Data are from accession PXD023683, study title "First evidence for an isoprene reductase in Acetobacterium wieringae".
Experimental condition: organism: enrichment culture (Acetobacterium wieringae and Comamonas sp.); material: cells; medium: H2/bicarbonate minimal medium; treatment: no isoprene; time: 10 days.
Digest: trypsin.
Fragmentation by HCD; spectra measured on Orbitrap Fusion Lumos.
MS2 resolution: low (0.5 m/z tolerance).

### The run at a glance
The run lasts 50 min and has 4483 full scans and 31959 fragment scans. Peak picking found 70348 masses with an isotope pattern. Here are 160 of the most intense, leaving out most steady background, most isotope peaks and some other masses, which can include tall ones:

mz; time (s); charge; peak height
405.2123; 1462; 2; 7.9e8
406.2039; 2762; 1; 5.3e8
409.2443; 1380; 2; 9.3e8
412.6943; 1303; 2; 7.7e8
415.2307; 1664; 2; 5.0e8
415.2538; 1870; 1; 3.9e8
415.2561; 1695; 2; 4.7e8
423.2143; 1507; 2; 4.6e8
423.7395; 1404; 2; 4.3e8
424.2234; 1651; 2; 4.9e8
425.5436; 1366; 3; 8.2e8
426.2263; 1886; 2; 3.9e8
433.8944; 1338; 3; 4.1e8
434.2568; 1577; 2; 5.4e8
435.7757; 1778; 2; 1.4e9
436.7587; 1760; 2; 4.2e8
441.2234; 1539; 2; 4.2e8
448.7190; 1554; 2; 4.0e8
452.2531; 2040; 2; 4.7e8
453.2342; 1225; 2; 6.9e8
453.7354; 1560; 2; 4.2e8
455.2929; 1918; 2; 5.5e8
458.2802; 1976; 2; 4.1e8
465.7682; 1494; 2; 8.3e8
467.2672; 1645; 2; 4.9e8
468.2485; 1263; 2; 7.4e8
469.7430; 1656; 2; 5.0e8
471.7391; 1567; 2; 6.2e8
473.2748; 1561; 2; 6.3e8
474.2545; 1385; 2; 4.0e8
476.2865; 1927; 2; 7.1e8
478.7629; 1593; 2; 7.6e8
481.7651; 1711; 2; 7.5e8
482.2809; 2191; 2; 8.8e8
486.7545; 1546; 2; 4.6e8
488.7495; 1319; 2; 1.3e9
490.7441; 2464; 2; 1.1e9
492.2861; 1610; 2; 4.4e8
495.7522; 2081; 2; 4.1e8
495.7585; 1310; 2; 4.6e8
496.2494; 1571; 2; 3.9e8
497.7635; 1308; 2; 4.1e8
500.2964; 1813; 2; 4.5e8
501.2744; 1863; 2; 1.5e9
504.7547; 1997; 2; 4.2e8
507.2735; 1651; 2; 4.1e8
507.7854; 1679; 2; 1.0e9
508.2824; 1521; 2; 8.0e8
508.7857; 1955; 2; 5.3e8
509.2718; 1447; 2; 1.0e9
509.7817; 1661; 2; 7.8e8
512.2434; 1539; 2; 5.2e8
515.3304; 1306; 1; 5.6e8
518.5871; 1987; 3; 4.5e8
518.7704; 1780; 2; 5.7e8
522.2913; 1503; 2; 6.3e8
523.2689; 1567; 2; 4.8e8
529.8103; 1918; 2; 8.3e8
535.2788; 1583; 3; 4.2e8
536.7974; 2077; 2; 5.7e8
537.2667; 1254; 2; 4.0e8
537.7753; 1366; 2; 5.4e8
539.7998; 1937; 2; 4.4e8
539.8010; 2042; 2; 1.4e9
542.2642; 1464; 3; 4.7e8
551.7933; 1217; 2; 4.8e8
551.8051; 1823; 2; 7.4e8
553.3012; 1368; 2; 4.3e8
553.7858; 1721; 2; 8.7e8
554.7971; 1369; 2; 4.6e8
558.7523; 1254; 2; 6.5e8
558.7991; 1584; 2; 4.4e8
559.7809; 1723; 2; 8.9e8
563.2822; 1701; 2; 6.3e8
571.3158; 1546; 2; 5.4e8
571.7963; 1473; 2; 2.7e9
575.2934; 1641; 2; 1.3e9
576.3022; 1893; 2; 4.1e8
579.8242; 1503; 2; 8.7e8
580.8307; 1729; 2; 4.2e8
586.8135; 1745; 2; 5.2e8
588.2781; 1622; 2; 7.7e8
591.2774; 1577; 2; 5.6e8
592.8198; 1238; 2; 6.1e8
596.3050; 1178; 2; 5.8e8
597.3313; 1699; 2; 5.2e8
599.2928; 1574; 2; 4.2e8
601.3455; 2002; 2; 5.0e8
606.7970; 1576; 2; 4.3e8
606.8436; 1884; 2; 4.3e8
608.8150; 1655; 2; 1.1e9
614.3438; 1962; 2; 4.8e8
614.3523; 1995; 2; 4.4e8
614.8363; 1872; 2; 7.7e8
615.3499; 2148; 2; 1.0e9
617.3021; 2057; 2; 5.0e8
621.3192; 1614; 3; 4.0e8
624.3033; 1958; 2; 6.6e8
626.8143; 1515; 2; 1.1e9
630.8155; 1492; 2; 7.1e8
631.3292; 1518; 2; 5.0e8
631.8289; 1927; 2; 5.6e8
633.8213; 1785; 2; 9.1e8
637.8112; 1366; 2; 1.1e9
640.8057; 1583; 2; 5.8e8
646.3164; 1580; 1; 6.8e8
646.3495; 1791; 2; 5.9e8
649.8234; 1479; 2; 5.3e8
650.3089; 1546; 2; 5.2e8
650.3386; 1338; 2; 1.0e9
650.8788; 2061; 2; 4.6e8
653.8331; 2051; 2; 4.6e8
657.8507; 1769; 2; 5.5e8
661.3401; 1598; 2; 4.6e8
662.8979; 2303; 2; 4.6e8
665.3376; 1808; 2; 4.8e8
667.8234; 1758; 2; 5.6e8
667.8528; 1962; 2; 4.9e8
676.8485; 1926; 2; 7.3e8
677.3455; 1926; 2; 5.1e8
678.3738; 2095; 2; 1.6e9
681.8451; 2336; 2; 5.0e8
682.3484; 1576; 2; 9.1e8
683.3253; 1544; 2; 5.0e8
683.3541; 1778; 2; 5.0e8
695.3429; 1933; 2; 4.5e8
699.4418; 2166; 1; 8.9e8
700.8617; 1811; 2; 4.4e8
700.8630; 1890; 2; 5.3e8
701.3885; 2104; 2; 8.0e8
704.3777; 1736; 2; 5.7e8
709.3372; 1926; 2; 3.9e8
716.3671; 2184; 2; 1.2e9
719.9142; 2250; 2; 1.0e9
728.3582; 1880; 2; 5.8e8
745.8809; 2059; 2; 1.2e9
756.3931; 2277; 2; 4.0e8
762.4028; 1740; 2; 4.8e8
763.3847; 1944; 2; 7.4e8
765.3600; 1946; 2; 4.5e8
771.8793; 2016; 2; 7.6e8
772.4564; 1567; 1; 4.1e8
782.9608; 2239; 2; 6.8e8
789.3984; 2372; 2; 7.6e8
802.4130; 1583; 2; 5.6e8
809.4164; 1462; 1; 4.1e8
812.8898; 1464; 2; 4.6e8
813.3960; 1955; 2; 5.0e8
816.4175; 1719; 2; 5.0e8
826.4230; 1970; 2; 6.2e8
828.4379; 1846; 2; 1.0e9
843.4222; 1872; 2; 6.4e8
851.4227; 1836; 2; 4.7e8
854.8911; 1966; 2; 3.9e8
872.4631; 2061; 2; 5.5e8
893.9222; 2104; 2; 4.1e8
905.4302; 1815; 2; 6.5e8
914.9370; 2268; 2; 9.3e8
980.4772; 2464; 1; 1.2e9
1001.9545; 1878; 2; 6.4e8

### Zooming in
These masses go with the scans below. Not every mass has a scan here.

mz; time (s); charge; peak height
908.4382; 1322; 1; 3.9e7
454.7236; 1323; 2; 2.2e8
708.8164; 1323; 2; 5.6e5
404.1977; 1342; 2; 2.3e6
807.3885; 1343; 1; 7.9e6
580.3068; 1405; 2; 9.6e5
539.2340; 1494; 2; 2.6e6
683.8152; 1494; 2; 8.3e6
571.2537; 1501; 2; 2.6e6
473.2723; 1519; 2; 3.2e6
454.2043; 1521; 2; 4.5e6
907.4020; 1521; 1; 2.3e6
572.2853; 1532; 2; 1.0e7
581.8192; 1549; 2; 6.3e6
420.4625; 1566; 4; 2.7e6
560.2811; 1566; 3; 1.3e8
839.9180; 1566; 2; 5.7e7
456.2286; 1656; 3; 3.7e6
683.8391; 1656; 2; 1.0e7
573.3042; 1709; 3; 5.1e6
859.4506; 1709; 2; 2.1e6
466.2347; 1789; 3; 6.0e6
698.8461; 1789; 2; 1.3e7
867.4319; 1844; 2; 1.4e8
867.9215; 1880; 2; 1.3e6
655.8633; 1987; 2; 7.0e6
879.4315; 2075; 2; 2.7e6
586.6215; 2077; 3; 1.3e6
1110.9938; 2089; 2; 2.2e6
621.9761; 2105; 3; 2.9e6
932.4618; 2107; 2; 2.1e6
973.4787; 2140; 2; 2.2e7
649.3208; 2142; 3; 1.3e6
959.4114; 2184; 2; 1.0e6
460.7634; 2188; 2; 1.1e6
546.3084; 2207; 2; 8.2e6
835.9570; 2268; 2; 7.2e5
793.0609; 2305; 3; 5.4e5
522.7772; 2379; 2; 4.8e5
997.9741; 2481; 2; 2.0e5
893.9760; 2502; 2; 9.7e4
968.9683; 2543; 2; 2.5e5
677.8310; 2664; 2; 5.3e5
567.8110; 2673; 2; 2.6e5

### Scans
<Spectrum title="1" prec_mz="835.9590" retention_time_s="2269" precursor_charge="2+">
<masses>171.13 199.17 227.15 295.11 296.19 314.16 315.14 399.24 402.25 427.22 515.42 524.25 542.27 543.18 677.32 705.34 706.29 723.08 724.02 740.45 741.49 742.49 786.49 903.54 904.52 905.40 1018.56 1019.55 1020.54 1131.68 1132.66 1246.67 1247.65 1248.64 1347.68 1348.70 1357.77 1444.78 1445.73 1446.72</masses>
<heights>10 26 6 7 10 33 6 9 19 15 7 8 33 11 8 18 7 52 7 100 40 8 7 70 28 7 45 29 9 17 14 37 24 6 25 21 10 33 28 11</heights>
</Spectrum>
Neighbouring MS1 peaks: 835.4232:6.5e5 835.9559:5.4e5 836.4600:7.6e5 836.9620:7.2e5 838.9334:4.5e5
Proposed sequence: LIPTDLDYPQIGGLR
Match probability: 0.99
Identified fragments: 199.17 is a(2), 227.15 is b(2), 296.19 is a(3), 402.25 is y(4), 515.42 is y(5), 723.08 is y(13) 2+, 740.45 is y(7), 741.49 is y(7) 13C, 903.54 is y(8), 904.52 is y(8) 13C, 1018.56 is y(9), 1019.55 is y(9) 13C, 1131.68 is y(10), 1132.66 is y(10) 13C, 1246.67 is y(11), 1247.65 is y(11) 13C, 1347.68 is y(12), 1348.70 is y(12) 13C, 1444.78 is y(13), 1445.73 is y(13) 13C

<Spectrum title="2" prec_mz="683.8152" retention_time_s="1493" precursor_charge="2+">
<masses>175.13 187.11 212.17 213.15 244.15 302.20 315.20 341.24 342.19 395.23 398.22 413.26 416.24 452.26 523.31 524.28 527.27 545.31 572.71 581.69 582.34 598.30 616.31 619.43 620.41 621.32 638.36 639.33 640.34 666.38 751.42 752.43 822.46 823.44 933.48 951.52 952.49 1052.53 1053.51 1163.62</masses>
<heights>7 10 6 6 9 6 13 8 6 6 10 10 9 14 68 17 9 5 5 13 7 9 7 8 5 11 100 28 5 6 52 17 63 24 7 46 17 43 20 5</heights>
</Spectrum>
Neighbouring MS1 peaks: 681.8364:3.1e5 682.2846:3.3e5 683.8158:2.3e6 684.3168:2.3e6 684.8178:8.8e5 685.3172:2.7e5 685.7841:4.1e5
Proposed sequence: ADQTEAIN[Deamidated]AYNR
Match probability: 0.90
Close rivals: ADQTEAINAYN[Deamidated]R (0.05)
Positional isomers that this scan does not fully resolve.
Identified fragments (best match): 175.13 is y(1), 187.11 is b(2), 315.20 is b(3), 398.22 is b(4)-H2O, 416.24 is b(4), 452.26 is y(3), 523.31 is y(4), 524.28 is y(4) 13C, 527.27 is b(5)-H2O, 545.31 is b(5), 598.30 is b(6)-H2O, 616.31 is b(6), 621.32 is y(5)-NH3, 638.36 is y(5), 639.33 is y(5) 13C, 751.42 is y(6), 752.43 is y(6) 13C, 822.46 is y(7), 823.44 is y(7) 13C, 933.48 is y(8)-H2O, 951.52 is y(8), 952.49 is y(8) 13C, 1052.53 is y(9), 1053.51 is y(9) 13C, 1163.62 is y(10)-NH3

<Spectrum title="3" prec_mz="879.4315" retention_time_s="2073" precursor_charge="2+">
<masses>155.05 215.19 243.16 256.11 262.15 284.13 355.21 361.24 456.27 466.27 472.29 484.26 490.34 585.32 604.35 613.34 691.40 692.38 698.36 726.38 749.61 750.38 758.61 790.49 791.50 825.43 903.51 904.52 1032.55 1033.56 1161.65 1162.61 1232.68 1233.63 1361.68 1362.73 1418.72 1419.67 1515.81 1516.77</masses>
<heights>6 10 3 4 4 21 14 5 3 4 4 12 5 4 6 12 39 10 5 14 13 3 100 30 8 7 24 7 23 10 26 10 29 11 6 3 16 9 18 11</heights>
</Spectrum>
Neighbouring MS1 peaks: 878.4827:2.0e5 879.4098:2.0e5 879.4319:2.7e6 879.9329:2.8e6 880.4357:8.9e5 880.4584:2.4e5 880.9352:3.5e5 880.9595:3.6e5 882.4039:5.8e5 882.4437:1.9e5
Proposed sequence: ELPGEAEELVSNEVSR
Match probability: 0.99
Identified fragments: 215.19 is a(2), 243.16 is b(2), 262.15 is y(2), 361.24 is y(3), 472.29 is y(4)-H2O, 490.34 is y(4), 604.35 is y(5), 691.40 is y(6), 692.38 is y(6) 13C, 698.36 is a(7), 726.38 is b(7), 749.61 is y(14)-H2O 2+, 758.61 is y(14) 2+, 790.49 is y(7), 791.50 is y(7) 13C, 903.51 is y(8), 904.52 is y(8) 13C, 1032.55 is y(9), 1033.56 is y(9) 13C, 1161.65 is y(10), 1162.61 is y(10) 13C, 1232.68 is y(11), 1233.63 is y(11) 13C, 1361.68 is y(12), 1362.73 is y(12) 13C, 1418.72 is y(13), 1419.67 is y(13) 13C, 1515.81 is y(14), 1516.77 is y(14) 13C

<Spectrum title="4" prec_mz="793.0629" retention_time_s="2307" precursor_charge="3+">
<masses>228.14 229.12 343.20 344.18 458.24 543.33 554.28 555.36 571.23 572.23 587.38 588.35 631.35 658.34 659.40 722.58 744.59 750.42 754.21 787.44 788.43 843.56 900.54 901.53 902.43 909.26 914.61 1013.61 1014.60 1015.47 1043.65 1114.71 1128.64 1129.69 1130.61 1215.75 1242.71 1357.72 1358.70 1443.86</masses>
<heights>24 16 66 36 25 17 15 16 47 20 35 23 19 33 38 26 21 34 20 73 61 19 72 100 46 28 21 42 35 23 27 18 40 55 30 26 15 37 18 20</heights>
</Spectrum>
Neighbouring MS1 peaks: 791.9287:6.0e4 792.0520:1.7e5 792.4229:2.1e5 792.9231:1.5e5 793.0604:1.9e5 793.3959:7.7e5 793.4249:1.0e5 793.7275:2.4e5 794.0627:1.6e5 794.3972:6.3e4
Proposed sequence: EGINFSN[Deamidated]GNPMTAEAVIENLKK
Match probability: 0.65
Close rivals: EGINFSNGN[Deamidated]PMTAEAVIENLKK (0.15)
Positional isomers that this scan does not fully resolve.
Identified fragments (best match): 458.24 is y(8) 2+, 543.33 is b(5)-H2O, 631.35 is y(5), 722.58 is y(13) 2+, 744.59 is y(6), 750.42 is y(21) 3+, 787.44 is precursor-H2O 3+, 843.56 is y(7), 909.26 is y(17) 2+, 914.61 is y(8), 1043.65 is y(9), 1114.71 is y(10), 1215.75 is y(11), 1443.86 is y(13)

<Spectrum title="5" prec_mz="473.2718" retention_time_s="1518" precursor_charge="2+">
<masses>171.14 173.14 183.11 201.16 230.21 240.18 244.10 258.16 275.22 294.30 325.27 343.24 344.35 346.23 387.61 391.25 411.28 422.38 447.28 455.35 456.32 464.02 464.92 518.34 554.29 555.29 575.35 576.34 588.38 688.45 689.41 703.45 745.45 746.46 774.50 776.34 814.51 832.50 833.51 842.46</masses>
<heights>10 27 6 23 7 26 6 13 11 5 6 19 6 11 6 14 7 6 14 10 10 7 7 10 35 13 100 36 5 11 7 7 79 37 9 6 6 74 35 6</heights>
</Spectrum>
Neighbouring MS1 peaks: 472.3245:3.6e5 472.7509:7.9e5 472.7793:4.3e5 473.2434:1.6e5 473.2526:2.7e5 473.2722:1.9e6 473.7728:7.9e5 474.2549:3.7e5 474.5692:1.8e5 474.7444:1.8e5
Proposed sequence: LSGIGATAGAK
Match probability: 0.99
Identified fragments: 173.14 is a(2), 183.11 is b(2)-H2O, 201.16 is b(2), 230.21 is a(3), 240.18 is b(3)-H2O, 258.16 is b(3), 275.22 is y(3), 343.24 is a(4), 346.23 is y(4), 411.28 is b(5)-NH3, 447.28 is y(5), 518.34 is y(6), 575.35 is y(7), 576.34 is y(7) 13C, 688.45 is y(8), 745.45 is y(9), 746.46 is y(9) 13C, 814.51 is y(10)-H2O, 832.50 is y(10), 833.51 is y(10) 13C

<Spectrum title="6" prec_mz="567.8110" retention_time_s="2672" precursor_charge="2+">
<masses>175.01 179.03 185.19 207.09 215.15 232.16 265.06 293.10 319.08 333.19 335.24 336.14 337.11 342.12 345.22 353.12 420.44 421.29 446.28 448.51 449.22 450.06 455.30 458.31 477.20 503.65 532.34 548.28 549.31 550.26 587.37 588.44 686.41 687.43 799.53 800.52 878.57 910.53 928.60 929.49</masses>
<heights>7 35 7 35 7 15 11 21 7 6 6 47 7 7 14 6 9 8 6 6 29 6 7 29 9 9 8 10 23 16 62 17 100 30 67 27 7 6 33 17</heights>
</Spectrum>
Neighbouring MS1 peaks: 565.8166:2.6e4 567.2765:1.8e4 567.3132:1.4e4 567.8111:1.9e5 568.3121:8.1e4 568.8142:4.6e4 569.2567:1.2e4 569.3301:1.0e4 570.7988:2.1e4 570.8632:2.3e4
Proposed sequence: [Carbamyl]-YEIVELIGR
Match probability: 0.75
Identified fragments: 175.01 is y(1), 179.03 is a(1), 207.09 is b(1), 215.15 is y(2)-NH3, 232.16 is y(2), 319.08 is b(2)-NH3, 336.14 is b(2), 345.22 is y(3), 449.22 is b(3), 450.06 is b(3) 13C, 458.31 is y(4), 548.28 is b(4), 587.37 is y(5), 588.44 is y(5) 13C, 686.41 is y(6), 687.43 is y(6) 13C, 799.53 is y(7), 800.52 is y(7) 13C, 910.53 is y(8)-H2O, 928.60 is y(8), 929.49 is y(8) 13C

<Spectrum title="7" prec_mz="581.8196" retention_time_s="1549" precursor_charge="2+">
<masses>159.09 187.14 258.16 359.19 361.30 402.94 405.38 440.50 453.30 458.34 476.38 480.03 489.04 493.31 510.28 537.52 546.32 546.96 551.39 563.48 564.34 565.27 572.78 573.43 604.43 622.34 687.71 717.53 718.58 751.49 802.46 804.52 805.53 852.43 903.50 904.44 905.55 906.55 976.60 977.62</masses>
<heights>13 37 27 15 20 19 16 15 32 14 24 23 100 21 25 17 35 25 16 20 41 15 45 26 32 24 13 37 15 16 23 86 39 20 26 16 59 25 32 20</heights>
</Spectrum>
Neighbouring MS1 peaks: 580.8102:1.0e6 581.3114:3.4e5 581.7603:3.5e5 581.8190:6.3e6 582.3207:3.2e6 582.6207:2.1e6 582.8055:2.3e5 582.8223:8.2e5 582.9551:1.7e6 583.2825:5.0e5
Proposed sequence: ADATSLKDTIK
Match probability: 0.99
Identified fragments: 159.09 is a(2), 187.14 is b(2), 258.16 is b(3), 359.19 is b(4), 361.30 is y(3), 402.94 is y(7) 2+, 453.30 is y(8) 2+, 458.34 is y(4)-H2O, 476.38 is y(4), 480.03 is y(9)-H2O 2+, 489.04 is y(9) 2+, 537.52 is y(10)-H2O 2+, 546.32 is y(10) 2+, 572.78 is precursor-H2O 2+, 604.43 is y(5), 717.53 is y(6), 718.58 is y(6) 13C, 802.46 is b(8), 804.52 is y(7), 805.53 is y(7) 13C, 903.50 is b(9), 904.44 is b(9) 13C, 905.55 is y(8), 906.55 is y(8) 13C, 976.60 is y(9), 977.62 is y(9) 13C

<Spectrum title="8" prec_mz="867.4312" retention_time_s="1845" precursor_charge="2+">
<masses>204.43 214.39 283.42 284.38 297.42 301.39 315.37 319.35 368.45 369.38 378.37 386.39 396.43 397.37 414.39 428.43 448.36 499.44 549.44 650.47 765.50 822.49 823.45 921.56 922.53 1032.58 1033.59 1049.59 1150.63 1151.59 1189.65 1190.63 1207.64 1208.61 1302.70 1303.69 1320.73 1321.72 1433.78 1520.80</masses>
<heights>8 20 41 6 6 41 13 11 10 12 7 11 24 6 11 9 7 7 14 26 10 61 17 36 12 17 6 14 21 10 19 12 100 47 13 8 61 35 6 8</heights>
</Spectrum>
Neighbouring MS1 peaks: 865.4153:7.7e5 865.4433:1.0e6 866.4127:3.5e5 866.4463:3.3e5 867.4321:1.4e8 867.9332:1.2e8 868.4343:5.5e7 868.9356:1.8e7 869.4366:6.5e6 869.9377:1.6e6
Proposed sequence: VNSILGTQVGDTTEDGK
Match probability: 0.99
Identified fragments: 204.43 is y(2), 214.39 is b(2), 283.42 is b(3)-H2O, 301.39 is b(3), 319.35 is y(3), 386.39 is a(4), 396.43 is b(4)-H2O, 414.39 is b(4), 448.36 is y(4), 499.44 is a(5), 549.44 is y(5), 650.47 is y(6), 765.50 is y(7), 822.49 is y(8), 823.45 is y(8) 13C, 921.56 is y(9), 922.53 is y(9) 13C, 1032.58 is y(10)-NH3, 1033.59 is y(10)-NH3 13C, 1049.59 is y(10), 1150.63 is y(11), 1151.59 is y(11) 13C, 1189.65 is y(12)-H2O, 1207.64 is y(12), 1208.61 is y(12) 13C, 1302.70 is y(13)-H2O, 1303.69 is y(13)-H2O 13C, 1320.73 is y(13), 1321.72 is y(13) 13C, 1433.78 is y(14), 1520.80 is y(15)

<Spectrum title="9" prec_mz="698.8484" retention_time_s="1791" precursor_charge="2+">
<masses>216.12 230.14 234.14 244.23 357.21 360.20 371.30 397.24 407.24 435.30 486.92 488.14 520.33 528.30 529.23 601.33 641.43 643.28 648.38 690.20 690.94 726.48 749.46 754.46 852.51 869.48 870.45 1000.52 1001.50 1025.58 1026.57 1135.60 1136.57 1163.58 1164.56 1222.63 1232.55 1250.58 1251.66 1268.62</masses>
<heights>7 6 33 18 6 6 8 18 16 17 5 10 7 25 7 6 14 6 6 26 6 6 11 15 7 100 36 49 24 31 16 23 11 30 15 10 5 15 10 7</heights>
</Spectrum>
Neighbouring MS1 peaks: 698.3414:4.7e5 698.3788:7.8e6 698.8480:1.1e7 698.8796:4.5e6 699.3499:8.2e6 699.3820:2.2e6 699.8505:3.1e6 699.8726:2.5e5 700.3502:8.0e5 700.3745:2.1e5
Proposed sequence: NRQELLDMYSK
Match probability: 0.99
Identified fragments: 216.12 is y(2)-H2O, 234.14 is y(2), 371.30 is a(3), 397.24 is y(3), 435.30 is y(7) 2+ or b(7) 2+, 528.30 is y(4) or b(4), 641.43 is b(5), 643.28 is y(5), 690.20 is precursor-H2O 2+, 726.48 is a(6), 754.46 is b(6), 869.48 is y(7), 870.45 is y(7) 13C, 1000.52 is b(8), 1001.50 is b(8) 13C, 1135.60 is a(9), 1163.58 is b(9), 1164.56 is b(9) 13C, 1222.63 is a(10), 1232.55 is b(10)-H2O, 1250.58 is b(10), 1251.66 is b(10) 13C

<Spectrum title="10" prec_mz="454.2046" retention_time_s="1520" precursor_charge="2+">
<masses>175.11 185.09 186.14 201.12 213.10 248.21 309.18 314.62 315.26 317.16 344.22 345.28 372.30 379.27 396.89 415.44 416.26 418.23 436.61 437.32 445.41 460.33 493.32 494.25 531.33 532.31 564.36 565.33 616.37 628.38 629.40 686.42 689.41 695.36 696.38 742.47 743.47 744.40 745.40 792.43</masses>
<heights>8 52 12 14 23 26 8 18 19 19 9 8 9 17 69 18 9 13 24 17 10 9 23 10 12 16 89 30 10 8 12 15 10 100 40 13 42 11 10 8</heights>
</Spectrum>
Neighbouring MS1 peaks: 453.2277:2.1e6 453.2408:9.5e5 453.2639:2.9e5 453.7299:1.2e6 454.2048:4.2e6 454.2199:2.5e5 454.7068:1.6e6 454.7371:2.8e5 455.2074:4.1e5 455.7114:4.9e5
Proposed sequence: DPMANMTK
Match probability: 0.99
Identified fragments: 185.09 is a(2), 213.10 is b(2), 248.21 is y(2), 344.22 is b(3), 379.27 is y(3), 396.89 is y(7) 2+, 445.41 is precursor-H2O 2+, 493.32 is y(4), 494.25 is y(4) 13C, 564.36 is y(5), 565.33 is y(5) 13C, 695.36 is y(6), 696.38 is y(6) 13C, 792.43 is y(7)

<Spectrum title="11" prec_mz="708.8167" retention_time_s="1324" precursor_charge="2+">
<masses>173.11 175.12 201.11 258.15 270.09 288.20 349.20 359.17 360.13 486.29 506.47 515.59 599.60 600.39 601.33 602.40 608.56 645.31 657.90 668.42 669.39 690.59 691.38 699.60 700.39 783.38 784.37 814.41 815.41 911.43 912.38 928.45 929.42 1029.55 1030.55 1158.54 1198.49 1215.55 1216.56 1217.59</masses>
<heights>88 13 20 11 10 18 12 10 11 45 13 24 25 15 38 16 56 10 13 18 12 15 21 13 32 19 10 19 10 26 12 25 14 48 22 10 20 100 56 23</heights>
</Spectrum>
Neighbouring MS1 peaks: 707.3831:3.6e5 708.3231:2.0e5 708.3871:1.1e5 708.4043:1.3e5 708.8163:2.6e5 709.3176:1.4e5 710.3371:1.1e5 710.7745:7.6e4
Proposed sequence: ATDAFQN[Deamidated]GNHNAR
Match probability: 0.75
Close rivals: ATDAFQNGN[Deamidated]HNAR (0.15)
Positional isomers that this scan does not fully resolve.
Identified fragments (best match): 173.11 is b(2), 175.12 is y(1), 270.09 is b(3)-H2O, 288.20 is b(3), 359.17 is b(4), 360.13 is y(3), 668.42 is y(6), 783.38 is y(7), 784.37 is y(7) 13C, 911.43 is y(8), 912.38 is y(8) 13C

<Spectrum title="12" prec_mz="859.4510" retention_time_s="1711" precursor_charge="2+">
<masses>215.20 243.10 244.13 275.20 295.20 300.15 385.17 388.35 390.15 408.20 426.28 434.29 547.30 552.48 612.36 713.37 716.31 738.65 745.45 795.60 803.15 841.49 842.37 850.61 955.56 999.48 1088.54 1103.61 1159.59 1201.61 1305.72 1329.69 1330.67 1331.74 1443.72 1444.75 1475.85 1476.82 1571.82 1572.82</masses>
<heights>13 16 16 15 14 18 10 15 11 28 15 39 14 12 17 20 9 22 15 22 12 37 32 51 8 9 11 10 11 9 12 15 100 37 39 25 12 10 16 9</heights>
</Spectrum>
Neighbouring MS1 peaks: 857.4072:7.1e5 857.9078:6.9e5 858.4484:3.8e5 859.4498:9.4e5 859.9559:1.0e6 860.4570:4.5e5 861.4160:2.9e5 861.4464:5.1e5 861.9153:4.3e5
Proposed sequence: IEGISDLRDESDLKK
Match probability: 0.99
Identified fragments: 215.20 is a(2), 243.10 is b(2), 275.20 is y(2), 300.15 is b(3), 385.17 is a(4), 388.35 is y(3), 552.48 is y(9) 2+, 738.65 is y(13) 2+, 803.15 is y(14) 2+, 850.61 is precursor-H2O 2+, 999.48 is b(9), 1103.61 is y(9), 1201.61 is y(10)-NH3, 1305.72 is y(11), 1330.67 is b(12), 1331.74 is b(12) 13C, 1443.72 is b(13), 1444.75 is b(13) 13C, 1475.85 is y(13), 1476.82 is y(13) 13C, 1571.82 is b(14), 1572.82 is b(14) 13C

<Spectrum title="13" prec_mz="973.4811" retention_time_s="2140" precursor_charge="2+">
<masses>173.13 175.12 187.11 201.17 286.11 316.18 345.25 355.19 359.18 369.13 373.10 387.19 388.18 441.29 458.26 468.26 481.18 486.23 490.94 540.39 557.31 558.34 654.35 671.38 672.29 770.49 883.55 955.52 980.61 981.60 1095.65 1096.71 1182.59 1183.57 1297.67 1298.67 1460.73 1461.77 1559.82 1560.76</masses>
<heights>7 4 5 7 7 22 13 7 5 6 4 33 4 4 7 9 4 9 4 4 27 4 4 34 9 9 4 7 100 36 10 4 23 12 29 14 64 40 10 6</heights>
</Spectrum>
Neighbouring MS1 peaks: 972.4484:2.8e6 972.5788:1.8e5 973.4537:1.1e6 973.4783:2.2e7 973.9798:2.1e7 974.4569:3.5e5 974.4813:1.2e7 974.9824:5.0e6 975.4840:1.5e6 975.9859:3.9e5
Proposed sequence: SIDAVYDSDPLVNPDAVR
Match probability: 0.99
Identified fragments: 173.13 is a(2), 175.12 is y(1), 201.17 is b(2), 316.18 is b(3), 345.25 is y(3), 359.18 is a(4), 369.13 is b(4)-H2O, 387.19 is b(4), 388.18 is b(4) 13C, 458.26 is a(5), 468.26 is b(5)-H2O, 486.23 is b(5), 490.94 is y(9) 2+, 540.39 is y(5)-NH3, 557.31 is y(5), 558.34 is y(5) 13C, 654.35 is y(6)-NH3, 671.38 is y(6), 672.29 is y(6) 13C, 770.49 is y(7), 883.55 is y(8), 980.61 is y(9), 981.60 is y(9) 13C, 1095.65 is y(10), 1096.71 is y(10) 13C, 1182.59 is y(11), 1183.57 is y(11) 13C, 1297.67 is y(12), 1298.67 is y(12) 13C, 1460.73 is y(13), 1461.77 is y(13) 13C, 1559.82 is y(14), 1560.76 is y(14) 13C

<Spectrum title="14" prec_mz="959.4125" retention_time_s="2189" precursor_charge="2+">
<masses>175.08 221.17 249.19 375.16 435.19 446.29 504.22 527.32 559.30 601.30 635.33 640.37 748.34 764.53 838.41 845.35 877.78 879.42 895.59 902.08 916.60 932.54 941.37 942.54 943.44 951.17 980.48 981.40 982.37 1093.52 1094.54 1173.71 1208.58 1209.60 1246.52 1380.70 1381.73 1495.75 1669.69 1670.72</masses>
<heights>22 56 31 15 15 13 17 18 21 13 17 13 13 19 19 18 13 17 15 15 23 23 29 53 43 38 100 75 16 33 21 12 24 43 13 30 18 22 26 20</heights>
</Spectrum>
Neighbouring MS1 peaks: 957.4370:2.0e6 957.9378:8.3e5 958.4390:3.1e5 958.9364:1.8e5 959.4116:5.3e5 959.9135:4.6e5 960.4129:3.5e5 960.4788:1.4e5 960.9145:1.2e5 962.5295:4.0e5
Proposed sequence: TFSSDGDDLPTFAEMER
Match probability: 0.99
Identified fragments: 175.08 is y(1), 221.17 is a(2), 249.19 is b(2), 435.19 is y(3), 635.33 is y(5), 748.34 is y(13) 2+, 980.48 is y(8), 981.40 is y(8) 13C, 1093.52 is y(9), 1094.54 is y(9) 13C, 1208.58 is y(10), 1380.70 is y(12), 1381.73 is y(12) 13C, 1495.75 is y(13), 1669.69 is y(15), 1670.72 is y(15) 13C

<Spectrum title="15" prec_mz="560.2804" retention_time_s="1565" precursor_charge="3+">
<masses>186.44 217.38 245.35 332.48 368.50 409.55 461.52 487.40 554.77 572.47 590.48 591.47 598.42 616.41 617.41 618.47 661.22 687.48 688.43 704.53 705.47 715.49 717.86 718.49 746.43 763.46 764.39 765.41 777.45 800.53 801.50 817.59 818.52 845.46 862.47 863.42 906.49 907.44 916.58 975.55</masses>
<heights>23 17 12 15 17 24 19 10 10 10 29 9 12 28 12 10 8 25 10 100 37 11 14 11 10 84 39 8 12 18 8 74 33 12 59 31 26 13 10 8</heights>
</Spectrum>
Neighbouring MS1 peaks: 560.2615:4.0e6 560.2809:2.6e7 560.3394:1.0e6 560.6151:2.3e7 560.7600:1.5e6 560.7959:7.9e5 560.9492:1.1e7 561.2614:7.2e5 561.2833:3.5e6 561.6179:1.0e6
Proposed sequence: DENKEFVLNEEGKK
Match probability: 0.99
Identified fragments: 245.35 is b(2), 332.48 is y(3), 409.55 is y(7) 2+, 461.52 is y(4), 487.40 is b(4), 554.77 is precursor-H2O 3+, 572.47 is y(5)-H2O, 590.48 is y(5), 591.47 is y(5) 13C, 598.42 is b(5)-H2O, 616.41 is b(5), 617.41 is b(5) 13C, 661.22 is y(11) 2+, 687.48 is y(6)-NH3, 688.43 is y(6)-NH3 13C, 704.53 is y(6), 705.47 is y(6) 13C, 746.43 is b(6)-NH3, 763.46 is b(6), 764.39 is b(6) 13C, 800.53 is y(7)-NH3, 801.50 is y(7)-NH3 13C, 817.59 is y(7), 818.52 is y(7) 13C, 862.47 is b(7), 863.42 is b(7) 13C, 916.58 is y(8), 975.55 is b(8)

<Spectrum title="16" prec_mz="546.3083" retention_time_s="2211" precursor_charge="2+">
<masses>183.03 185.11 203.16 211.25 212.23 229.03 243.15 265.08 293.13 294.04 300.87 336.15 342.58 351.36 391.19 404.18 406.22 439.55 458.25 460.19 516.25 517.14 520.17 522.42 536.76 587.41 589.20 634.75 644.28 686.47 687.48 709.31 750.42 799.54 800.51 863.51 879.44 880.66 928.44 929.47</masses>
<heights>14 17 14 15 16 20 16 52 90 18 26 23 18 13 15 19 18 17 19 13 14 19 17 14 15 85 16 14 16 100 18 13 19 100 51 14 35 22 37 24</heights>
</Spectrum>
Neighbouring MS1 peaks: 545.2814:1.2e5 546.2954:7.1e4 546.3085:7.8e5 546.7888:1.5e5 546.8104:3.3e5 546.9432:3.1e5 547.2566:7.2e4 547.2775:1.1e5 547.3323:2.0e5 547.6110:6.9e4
Proposed sequence: YEIVELIGR
Match probability: 0.99
Identified fragments: 265.08 is a(2), 293.13 is b(2), 406.22 is b(3), 458.25 is y(4), 587.41 is y(5), 686.47 is y(6), 687.48 is y(6) 13C, 799.54 is y(7), 800.51 is y(7) 13C, 928.44 is y(8), 929.47 is y(8) 13C

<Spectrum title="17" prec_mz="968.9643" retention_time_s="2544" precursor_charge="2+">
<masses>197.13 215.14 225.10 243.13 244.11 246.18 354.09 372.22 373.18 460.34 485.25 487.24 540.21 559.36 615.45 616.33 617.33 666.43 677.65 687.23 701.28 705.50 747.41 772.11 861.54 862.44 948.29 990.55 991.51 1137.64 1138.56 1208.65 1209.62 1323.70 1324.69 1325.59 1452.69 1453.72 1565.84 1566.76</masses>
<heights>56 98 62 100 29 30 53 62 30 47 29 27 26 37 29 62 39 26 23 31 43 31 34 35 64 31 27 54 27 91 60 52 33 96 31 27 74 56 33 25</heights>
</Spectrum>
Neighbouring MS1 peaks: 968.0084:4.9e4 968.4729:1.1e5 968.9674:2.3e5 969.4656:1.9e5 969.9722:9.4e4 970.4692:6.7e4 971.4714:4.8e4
Proposed sequence: EIELEDAFENMGAQ[Deamidated]LVK
Match probability: 0.30
Close rivals: EIELEDAFEN[Deamidated]MGAQLVK (0.10)
Positional isomers that this scan does not fully resolve.
Identified fragments (best match): 215.14 is a(2), 225.10 is b(2)-H2O, 243.13 is b(2), 246.18 is y(2), 372.22 is b(3), 485.25 is b(4), 487.24 is y(9)-H2O 2+ or y(9)-NH3 2+, 559.36 is y(5), 616.33 is y(6), 747.41 is y(7), 861.54 is y(8), 862.44 is y(8) 13C, 990.55 is y(9), 991.51 is y(9) 13C, 1137.64 is y(10), 1138.56 is y(10) 13C, 1208.65 is y(11), 1209.62 is y(11) 13C, 1323.70 is y(12), 1324.69 is y(12) 13C, 1452.69 is y(13), 1453.72 is y(13) 13C, 1565.84 is y(14), 1566.76 is y(14) 13C

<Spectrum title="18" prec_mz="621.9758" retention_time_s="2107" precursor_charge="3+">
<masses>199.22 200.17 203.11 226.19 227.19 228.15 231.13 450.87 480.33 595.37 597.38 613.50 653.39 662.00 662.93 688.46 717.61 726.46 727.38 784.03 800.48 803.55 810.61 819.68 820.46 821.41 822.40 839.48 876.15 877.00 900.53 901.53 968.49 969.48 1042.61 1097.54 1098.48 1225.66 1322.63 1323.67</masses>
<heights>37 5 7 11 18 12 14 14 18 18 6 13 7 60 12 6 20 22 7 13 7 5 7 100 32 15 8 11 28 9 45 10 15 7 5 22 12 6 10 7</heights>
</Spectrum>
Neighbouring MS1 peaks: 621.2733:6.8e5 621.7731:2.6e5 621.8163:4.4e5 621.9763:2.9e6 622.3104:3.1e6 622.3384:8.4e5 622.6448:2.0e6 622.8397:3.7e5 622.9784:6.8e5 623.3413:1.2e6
Proposed sequence: IIADEPKEELMDAFSR
Match probability: 0.99
Identified fragments: 199.22 is a(2), 227.19 is b(2), 480.33 is y(4), 595.37 is y(5), 613.50 is y(10) 2+, 662.00 is y(11) 2+, 717.61 is y(12)-H2O 2+, 726.46 is y(6) or y(12) 2+, 784.03 is y(13) 2+, 810.61 is y(14)-H2O 2+, 819.68 is y(14) 2+, 839.48 is y(7), 876.15 is y(15) 2+, 968.49 is y(8), 969.48 is y(8) 13C, 1097.54 is y(9), 1098.48 is y(9) 13C, 1225.66 is y(10), 1322.63 is y(11), 1323.67 is y(11) 13C

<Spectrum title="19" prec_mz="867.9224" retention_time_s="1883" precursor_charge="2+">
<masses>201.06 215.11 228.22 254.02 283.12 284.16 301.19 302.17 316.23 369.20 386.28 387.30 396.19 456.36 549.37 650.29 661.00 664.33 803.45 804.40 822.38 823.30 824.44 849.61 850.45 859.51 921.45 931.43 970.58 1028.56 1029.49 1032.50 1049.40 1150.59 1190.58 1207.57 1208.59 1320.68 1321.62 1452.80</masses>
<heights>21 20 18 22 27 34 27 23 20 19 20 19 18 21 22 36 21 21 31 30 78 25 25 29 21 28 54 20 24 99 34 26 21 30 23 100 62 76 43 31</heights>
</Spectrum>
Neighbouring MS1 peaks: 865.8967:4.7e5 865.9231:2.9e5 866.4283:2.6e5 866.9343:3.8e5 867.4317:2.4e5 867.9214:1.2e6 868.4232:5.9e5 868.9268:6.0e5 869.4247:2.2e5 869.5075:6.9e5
Against scan 8, this peptide measures about 0.98 Da heavier. Recurring here: scan 8's y(5), y(6), y(8), y(9), y(10), y(11), y(12) and y(13).
Proposed sequence: VN[Deamidated]SILGTQVGDTTEDGK
Match probability: 0.95
Identified fragments: 215.11 is b(2), 284.16 is b(3)-H2O, 301.19 is y(3)-H2O, 549.37 is y(5), 650.29 is y(6), 661.00 is y(13) 2+, 822.38 is y(8), 823.30 is y(8) 13C, 921.45 is y(9), 970.58 is b(10), 1032.50 is y(10)-NH3, 1049.40 is y(10), 1150.59 is y(11), 1190.58 is y(12)-NH3, 1207.57 is y(12), 1208.59 is y(12) 13C, 1320.68 is y(13), 1321.62 is y(13) 13C

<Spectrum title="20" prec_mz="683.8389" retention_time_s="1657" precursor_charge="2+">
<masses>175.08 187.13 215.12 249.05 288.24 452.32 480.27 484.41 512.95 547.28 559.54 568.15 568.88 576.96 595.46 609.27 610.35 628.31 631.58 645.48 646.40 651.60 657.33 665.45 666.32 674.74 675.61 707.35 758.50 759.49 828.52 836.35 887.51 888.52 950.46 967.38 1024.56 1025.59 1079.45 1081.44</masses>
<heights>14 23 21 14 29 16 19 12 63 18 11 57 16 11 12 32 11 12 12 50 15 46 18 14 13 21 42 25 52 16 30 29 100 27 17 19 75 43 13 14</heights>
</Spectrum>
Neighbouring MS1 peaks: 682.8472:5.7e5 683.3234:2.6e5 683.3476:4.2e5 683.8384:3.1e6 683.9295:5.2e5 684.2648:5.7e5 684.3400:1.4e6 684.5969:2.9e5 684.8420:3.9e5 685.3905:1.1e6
Proposed sequence: DVQHEINNEIR
Match probability: 0.99
Identified fragments: 175.08 is y(1), 187.13 is a(2), 215.12 is b(2), 288.24 is y(2), 452.32 is a(4), 480.27 is b(4), 512.95 is y(8) 2+, 576.96 is y(9) 2+, 609.27 is b(5), 610.35 is b(5) 13C, 628.31 is y(5)-NH3, 645.48 is y(5), 646.40 is y(5) 13C, 674.74 is precursor-H2O 2+, 758.50 is y(6), 759.49 is y(6) 13C, 836.35 is b(7), 887.51 is y(7), 888.52 is y(7) 13C, 950.46 is b(8), 1024.56 is y(8), 1025.59 is y(8) 13C, 1079.45 is b(9)

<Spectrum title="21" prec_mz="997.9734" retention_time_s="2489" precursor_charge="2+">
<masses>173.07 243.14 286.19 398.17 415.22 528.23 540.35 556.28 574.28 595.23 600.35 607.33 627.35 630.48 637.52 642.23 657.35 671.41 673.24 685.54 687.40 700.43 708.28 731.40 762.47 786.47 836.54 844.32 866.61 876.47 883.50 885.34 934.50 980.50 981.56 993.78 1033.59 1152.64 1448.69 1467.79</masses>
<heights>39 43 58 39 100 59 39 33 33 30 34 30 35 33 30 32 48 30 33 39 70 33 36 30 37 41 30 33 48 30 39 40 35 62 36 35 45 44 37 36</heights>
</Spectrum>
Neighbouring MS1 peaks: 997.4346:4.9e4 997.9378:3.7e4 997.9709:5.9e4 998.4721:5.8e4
Proposed sequence: [Carbamyl]-EIELEDAFENM[Oxidation]GAQLVK
Match probability: 0.90
Identified fragments: 173.07 is b(1), 286.19 is b(2), 415.22 is b(3), 528.23 is b(4), 540.35 is y(5)-H2O, 657.35 is b(5), 762.47 is y(7), 876.47 is y(8), 1152.64 is y(10), 1467.79 is y(13)

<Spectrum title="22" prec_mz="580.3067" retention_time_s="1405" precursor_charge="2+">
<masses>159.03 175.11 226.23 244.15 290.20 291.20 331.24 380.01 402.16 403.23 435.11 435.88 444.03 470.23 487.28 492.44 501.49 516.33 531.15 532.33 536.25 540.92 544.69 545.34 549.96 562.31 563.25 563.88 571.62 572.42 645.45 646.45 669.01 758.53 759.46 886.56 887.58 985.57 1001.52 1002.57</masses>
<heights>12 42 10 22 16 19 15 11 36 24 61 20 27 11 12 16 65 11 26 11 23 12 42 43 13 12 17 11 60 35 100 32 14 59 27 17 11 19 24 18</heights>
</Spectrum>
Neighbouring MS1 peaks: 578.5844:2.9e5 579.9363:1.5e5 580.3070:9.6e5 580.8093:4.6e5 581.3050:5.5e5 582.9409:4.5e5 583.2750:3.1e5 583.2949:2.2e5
Proposed sequence: ASDQINKLDR
Match probability: 0.99
Identified fragments: 159.03 is b(2), 175.11 is y(1), 290.20 is y(2), 380.01 is y(6) 2+, 402.16 is b(4), 444.03 is y(7) 2+, 487.28 is a(5), 492.44 is y(8)-H2O 2+, 501.49 is y(8) 2+, 531.15 is y(4), 532.33 is y(4) 13C, 544.69 is y(9) 2+, 571.62 is precursor-H2O 2+, 645.45 is y(5), 646.45 is y(5) 13C, 758.53 is y(6), 759.46 is y(6) 13C, 886.56 is y(7), 887.58 is y(7) 13C, 985.57 is b(9), 1001.52 is y(8), 1002.57 is y(8) 13C

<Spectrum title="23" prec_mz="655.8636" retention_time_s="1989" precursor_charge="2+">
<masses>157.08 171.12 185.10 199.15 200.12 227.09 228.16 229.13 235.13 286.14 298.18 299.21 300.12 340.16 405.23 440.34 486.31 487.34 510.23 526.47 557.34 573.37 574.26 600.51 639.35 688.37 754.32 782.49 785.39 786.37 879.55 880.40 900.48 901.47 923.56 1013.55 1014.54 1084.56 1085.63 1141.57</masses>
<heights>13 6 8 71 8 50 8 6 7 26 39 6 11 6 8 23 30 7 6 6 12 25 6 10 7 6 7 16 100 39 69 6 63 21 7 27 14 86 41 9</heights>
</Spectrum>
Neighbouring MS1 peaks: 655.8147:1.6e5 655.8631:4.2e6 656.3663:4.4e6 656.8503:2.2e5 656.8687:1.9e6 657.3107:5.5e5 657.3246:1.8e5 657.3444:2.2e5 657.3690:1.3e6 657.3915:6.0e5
Proposed sequence: IIAIDPDSPIEK
Match probability: 0.99
Identified fragments: 199.15 is a(2), 227.09 is b(2), 298.18 is b(3), 486.31 is y(4), 487.34 is y(4) 13C, 526.47 is b(5), 573.37 is y(5), 574.26 is y(5) 13C, 688.37 is y(6), 785.39 is y(7), 786.37 is y(7) 13C, 900.48 is y(8), 901.47 is y(8) 13C, 1013.55 is y(9), 1014.54 is y(9) 13C, 1084.56 is y(10), 1085.63 is y(10) 13C

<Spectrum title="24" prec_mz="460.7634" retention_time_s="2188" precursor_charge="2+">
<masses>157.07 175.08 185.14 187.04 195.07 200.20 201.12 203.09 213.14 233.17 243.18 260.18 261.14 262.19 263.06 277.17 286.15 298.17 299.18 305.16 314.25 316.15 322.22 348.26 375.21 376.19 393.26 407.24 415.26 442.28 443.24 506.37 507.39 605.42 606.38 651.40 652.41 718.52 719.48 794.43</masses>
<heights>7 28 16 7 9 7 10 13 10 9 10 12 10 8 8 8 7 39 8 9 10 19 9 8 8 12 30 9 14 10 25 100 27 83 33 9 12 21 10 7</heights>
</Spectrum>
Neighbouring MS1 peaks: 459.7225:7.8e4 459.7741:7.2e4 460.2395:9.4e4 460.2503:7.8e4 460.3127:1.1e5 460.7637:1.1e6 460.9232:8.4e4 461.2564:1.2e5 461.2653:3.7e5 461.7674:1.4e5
Proposed sequence: DSLVLAFR
Match probability: 0.99
Identified fragments: 157.07 is y(1)-H2O, 175.08 is a(2) or y(1), 185.14 is b(2)-H2O, 203.09 is b(2), 298.17 is b(3)-H2O, 305.16 is y(2)-NH3, 316.15 is b(3), 322.22 is y(2), 375.21 is y(3)-H2O, 376.19 is y(3)-NH3, 393.26 is y(3), 415.26 is b(4), 506.37 is y(4), 507.39 is y(4) 13C, 605.42 is y(5), 606.38 is y(5) 13C, 718.52 is y(6), 719.48 is y(6) 13C

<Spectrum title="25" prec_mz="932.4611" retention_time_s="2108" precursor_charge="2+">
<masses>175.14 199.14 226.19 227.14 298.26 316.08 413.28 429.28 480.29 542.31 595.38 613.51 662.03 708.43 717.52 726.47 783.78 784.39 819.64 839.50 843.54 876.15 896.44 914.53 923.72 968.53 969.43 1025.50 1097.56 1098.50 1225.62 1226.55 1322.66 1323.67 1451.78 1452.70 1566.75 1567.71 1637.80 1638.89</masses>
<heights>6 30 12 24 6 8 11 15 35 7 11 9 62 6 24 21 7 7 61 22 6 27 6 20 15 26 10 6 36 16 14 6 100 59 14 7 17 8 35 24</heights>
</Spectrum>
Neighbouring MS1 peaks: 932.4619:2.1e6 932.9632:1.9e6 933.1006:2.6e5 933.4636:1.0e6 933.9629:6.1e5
Same neutral mass as scan 18, at another charge and at about the same time. The peaks in common include that scan's y(9), y(10), y(10) 2+, y(11), y(11) 2+, y(13) 2+, y(14) 2+ and y(15) 2+.
Proposed sequence: IIADEPKEELMDAFSR
Match probability: 0.99
Identified fragments: 175.14 is y(1), 199.14 is a(2), 227.14 is b(2), 298.26 is b(3), 413.28 is b(4), 480.29 is y(4), 542.31 is b(5), 595.38 is y(5), 613.51 is y(10) 2+, 662.03 is y(11) 2+, 708.43 is y(6)-H2O, 717.52 is y(12)-H2O 2+, 726.47 is y(6), 783.78 is y(13) 2+, 819.64 is y(14) 2+, 839.50 is y(7), 876.15 is y(15) 2+, 896.44 is b(8), 923.72 is precursor-H2O 2+, 968.53 is y(8), 969.43 is y(8) 13C, 1025.50 is b(9), 1097.56 is y(9), 1098.50 is y(9) 13C, 1225.62 is y(10), 1226.55 is y(10) 13C, 1322.66 is y(11), 1323.67 is y(11) 13C, 1451.78 is y(12), 1452.70 is y(12) 13C, 1566.75 is y(13), 1567.71 is y(13) 13C, 1637.80 is y(14), 1638.89 is y(14) 13C

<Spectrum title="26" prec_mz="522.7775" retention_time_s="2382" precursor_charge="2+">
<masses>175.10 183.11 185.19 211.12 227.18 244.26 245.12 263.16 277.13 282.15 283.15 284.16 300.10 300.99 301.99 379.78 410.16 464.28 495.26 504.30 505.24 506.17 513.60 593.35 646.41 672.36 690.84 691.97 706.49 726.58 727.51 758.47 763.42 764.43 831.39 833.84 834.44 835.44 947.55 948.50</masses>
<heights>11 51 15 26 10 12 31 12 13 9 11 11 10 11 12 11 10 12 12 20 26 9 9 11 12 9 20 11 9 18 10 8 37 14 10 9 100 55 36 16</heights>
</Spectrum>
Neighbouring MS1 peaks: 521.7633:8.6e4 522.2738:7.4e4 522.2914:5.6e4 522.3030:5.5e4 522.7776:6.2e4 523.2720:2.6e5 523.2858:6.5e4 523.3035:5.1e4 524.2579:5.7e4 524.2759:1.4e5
Proposed sequence: PLAGLEMGTR
Match probability: 0.99
Identified fragments: 175.10 is y(1), 183.11 is a(2), 211.12 is b(2), 282.15 is b(3), 464.28 is y(4), 593.35 is y(5), 706.49 is y(6), 763.42 is y(7), 764.43 is y(7) 13C, 834.44 is y(8), 835.44 is y(8) 13C, 947.55 is y(9), 948.50 is y(9) 13C

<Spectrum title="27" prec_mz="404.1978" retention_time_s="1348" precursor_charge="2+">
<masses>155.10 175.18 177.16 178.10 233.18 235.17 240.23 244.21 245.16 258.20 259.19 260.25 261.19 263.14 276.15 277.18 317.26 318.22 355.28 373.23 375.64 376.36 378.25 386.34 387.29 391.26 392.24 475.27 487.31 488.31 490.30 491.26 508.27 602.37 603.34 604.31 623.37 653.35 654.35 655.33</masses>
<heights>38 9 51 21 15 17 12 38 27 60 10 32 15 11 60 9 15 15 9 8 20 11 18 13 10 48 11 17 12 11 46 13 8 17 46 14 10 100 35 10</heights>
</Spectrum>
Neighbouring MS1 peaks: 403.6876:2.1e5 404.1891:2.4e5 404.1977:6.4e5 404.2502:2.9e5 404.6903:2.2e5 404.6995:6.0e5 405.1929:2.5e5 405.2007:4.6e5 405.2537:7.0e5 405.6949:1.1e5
Proposed sequence: GPYVDEK
Match probability: 0.99
Identified fragments: 155.10 is b(2), 258.20 is y(2)-H2O, 276.15 is y(2), 318.22 is b(3), 373.23 is y(3)-H2O, 391.26 is y(3), 392.24 is y(3) 13C, 490.30 is y(4), 491.26 is y(4) 13C, 653.35 is y(5), 654.35 is y(5) 13C

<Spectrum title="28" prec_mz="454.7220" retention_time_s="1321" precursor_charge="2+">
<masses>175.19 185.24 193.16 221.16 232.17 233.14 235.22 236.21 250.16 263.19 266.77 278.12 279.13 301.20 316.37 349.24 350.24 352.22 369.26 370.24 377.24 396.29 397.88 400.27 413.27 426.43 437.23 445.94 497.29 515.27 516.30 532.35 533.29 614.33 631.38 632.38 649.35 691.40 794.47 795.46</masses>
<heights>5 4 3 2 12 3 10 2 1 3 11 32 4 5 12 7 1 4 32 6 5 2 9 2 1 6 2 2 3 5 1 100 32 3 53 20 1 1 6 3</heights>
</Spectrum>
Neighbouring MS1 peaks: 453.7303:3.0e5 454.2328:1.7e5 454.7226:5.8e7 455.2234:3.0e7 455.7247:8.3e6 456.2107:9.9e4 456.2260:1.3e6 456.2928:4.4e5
Proposed sequence: GGYVYHGR
Match probability: 0.99
Identified fragments: 175.19 is y(1), 232.17 is y(2), 250.16 is a(3), 266.77 is y(4) 2+, 278.12 is b(3), 316.37 is y(5) 2+, 349.24 is a(4), 352.22 is y(3)-NH3, 369.26 is y(3), 370.24 is y(3) 13C, 377.24 is b(4), 397.88 is y(6) 2+, 426.43 is y(7) 2+, 515.27 is y(4)-NH3, 516.30 is y(4)-NH3 13C, 532.35 is y(4), 533.29 is y(4) 13C, 614.33 is y(5)-NH3, 631.38 is y(5), 632.38 is y(5) 13C, 794.47 is y(6), 795.46 is y(6) 13C

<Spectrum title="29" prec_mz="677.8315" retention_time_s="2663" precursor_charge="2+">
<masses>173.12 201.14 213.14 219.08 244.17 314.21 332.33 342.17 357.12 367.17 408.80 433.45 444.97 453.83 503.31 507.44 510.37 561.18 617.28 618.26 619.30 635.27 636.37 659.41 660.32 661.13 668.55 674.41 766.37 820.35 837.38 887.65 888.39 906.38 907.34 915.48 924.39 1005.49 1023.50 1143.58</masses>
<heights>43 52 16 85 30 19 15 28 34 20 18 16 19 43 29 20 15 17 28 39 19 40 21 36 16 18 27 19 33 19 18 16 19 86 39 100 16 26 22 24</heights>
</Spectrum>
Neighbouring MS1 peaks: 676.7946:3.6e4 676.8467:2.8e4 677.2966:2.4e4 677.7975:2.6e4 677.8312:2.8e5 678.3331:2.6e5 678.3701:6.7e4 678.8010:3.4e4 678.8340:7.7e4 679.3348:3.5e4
Proposed sequence: QDIYDMASVLSI
Match probability: 0.99
Identified fragments: 201.14 is y(2)-H2O, 219.08 is y(2), 244.17 is b(2), 314.21 is y(3)-H2O, 332.33 is y(3), 357.12 is b(3), 503.31 is b(4)-NH3, 617.28 is b(5)-H2O, 618.26 is b(5)-NH3, 619.30 is b(5)-NH3 13C, 635.27 is b(5), 636.37 is b(5) 13C, 766.37 is b(6), 820.35 is b(7)-NH3, 837.38 is b(7), 906.38 is b(8)-H2O, 907.34 is b(8)-H2O 13C, 924.39 is b(8), 1005.49 is b(9)-H2O, 1023.50 is b(9)

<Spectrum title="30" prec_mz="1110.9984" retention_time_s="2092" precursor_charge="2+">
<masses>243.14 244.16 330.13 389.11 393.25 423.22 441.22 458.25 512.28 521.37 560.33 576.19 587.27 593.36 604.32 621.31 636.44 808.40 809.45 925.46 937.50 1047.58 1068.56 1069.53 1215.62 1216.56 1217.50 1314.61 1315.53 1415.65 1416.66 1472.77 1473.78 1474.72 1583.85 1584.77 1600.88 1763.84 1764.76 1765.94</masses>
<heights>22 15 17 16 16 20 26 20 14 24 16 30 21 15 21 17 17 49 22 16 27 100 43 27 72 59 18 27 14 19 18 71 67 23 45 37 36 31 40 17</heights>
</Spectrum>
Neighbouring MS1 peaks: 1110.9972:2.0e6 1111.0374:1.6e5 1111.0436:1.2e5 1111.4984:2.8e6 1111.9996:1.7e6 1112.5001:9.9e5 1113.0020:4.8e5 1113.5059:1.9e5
Proposed sequence: GSANQYQGTVFMEGDDQFVK
Match probability: 0.99
Identified fragments: 330.13 is b(4), 393.25 is y(3), 441.22 is b(5)-NH3, 458.25 is b(5), 521.37 is y(4), 593.36 is a(6), 604.32 is b(6)-NH3, 621.31 is b(6), 636.44 is y(5), 808.40 is y(7), 809.45 is y(7) 13C, 937.50 is y(8), 1068.56 is y(9), 1069.53 is y(9) 13C, 1215.62 is y(10), 1216.56 is y(10) 13C, 1314.61 is y(11), 1315.53 is y(11) 13C, 1415.65 is y(12), 1416.66 is y(12) 13C, 1472.77 is y(13), 1473.78 is y(13) 13C, 1600.88 is y(14), 1763.84 is y(15), 1764.76 is y(15) 13C

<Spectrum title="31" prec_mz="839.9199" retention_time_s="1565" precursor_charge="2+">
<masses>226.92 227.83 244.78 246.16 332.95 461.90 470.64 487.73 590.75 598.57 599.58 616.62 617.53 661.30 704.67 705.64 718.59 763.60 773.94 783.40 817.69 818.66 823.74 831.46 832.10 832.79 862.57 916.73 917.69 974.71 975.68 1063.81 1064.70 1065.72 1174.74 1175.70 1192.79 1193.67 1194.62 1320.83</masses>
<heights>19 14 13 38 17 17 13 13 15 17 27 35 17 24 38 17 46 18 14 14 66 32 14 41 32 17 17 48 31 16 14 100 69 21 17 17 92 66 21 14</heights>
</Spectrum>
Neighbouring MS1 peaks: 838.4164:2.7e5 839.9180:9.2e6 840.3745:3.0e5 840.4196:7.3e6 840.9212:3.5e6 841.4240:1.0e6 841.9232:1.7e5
Same neutral mass as scan 15, at another charge and at about the same time. Recurring here: that scan's b(5), b(6), b(7), y(6), y(7), y(8) and y(11) 2+.
Proposed sequence: DENKEFVLNEEGKK
Match probability: 0.99
Identified fragments: 598.57 is b(5)-H2O, 599.58 is b(5)-NH3, 616.62 is b(5), 617.53 is b(5) 13C, 661.30 is y(11) 2+, 704.67 is y(6), 705.64 is y(6) 13C, 763.60 is b(6), 817.69 is y(7), 818.66 is y(7) 13C, 862.57 is b(7), 916.73 is y(8), 917.69 is y(8) 13C, 1063.81 is y(9), 1064.70 is y(9) 13C, 1174.74 is y(10)-H2O, 1192.79 is y(10), 1193.67 is y(10) 13C, 1320.83 is y(11)

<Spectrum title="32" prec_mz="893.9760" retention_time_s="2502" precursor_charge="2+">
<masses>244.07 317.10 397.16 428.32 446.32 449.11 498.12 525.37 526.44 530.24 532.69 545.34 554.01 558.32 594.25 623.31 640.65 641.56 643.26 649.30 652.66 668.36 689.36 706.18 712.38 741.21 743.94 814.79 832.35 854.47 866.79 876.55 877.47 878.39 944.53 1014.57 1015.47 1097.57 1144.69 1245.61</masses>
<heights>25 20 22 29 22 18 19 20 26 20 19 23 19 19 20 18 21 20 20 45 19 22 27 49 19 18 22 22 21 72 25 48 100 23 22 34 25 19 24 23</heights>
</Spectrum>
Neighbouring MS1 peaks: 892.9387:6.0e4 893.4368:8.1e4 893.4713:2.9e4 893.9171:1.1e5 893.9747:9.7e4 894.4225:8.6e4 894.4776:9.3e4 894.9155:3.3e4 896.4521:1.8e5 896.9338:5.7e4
Proposed sequence: DGLDEISLGAGTLVGELK
Match probability: 0.90
Identified fragments: 428.32 is y(4)-H2O, 446.32 is y(4), 530.24 is b(5), 545.34 is y(5), 643.26 is b(6), 712.38 is b(7)-H2O, 944.53 is y(10), 1144.69 is y(12)

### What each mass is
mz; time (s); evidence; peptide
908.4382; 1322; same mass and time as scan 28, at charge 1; GGYVYHGR
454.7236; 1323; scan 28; GGYVYHGR
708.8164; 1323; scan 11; ATDAFQN[Deamidated]GNHNAR (site uncertain)
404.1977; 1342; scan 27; GPYVDEK
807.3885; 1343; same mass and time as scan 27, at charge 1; GPYVDEK
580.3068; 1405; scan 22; ASDQINKLDR
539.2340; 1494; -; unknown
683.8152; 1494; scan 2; ADQTEAIN[Deamidated]AYNR (site uncertain)
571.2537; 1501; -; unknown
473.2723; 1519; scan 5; LSGIGATAGAK
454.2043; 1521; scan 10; DPMANMTK
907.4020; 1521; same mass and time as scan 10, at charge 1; DPMANMTK
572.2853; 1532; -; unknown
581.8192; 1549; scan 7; ADATSLKDTIK
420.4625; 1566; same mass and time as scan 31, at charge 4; DENKEFVLNEEGKK
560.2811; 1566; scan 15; DENKEFVLNEEGKK
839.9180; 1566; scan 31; DENKEFVLNEEGKK
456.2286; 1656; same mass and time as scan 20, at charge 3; DVQHEINNEIR
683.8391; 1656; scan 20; DVQHEINNEIR
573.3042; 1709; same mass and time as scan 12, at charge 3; IEGISDLRDESDLKK
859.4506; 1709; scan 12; IEGISDLRDESDLKK
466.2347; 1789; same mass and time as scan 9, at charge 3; NRQELLDMYSK
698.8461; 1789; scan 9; NRQELLDMYSK
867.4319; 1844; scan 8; VNSILGTQVGDTTEDGK
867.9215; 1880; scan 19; VN[Deamidated]SILGTQVGDTTEDGK
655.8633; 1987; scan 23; IIAIDPDSPIEK
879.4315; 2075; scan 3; ELPGEAEELVSNEVSR
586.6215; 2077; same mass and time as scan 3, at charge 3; ELPGEAEELVSNEVSR
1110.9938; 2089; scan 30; GSANQYQGTVFMEGDDQFVK
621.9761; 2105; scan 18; IIADEPKEELMDAFSR
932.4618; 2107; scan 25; IIADEPKEELMDAFSR
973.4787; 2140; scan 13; SIDAVYDSDPLVNPDAVR
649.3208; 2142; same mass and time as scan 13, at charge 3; SIDAVYDSDPLVNPDAVR
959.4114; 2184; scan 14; TFSSDGDDLPTFAEMER
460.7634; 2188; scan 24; DSLVLAFR
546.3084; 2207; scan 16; YEIVELIGR
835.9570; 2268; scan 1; LIPTDLDYPQIGGLR
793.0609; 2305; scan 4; EGINFSN[Deamidated]GNPMTAEAVIENLKK (uncertain)
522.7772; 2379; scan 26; PLAGLEMGTR
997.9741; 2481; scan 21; [Carbamyl]-EIELEDAFENM[Oxidation]GAQLVK
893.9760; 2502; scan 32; DGLDEISLGAGTLVGELK
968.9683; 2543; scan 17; EIELEDAFENMGAQ[Deamidated]LVK (only a guess)
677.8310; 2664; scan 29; QDIYDMASVLSI
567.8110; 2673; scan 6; [Carbamyl]-YEIVELIGR (uncertain)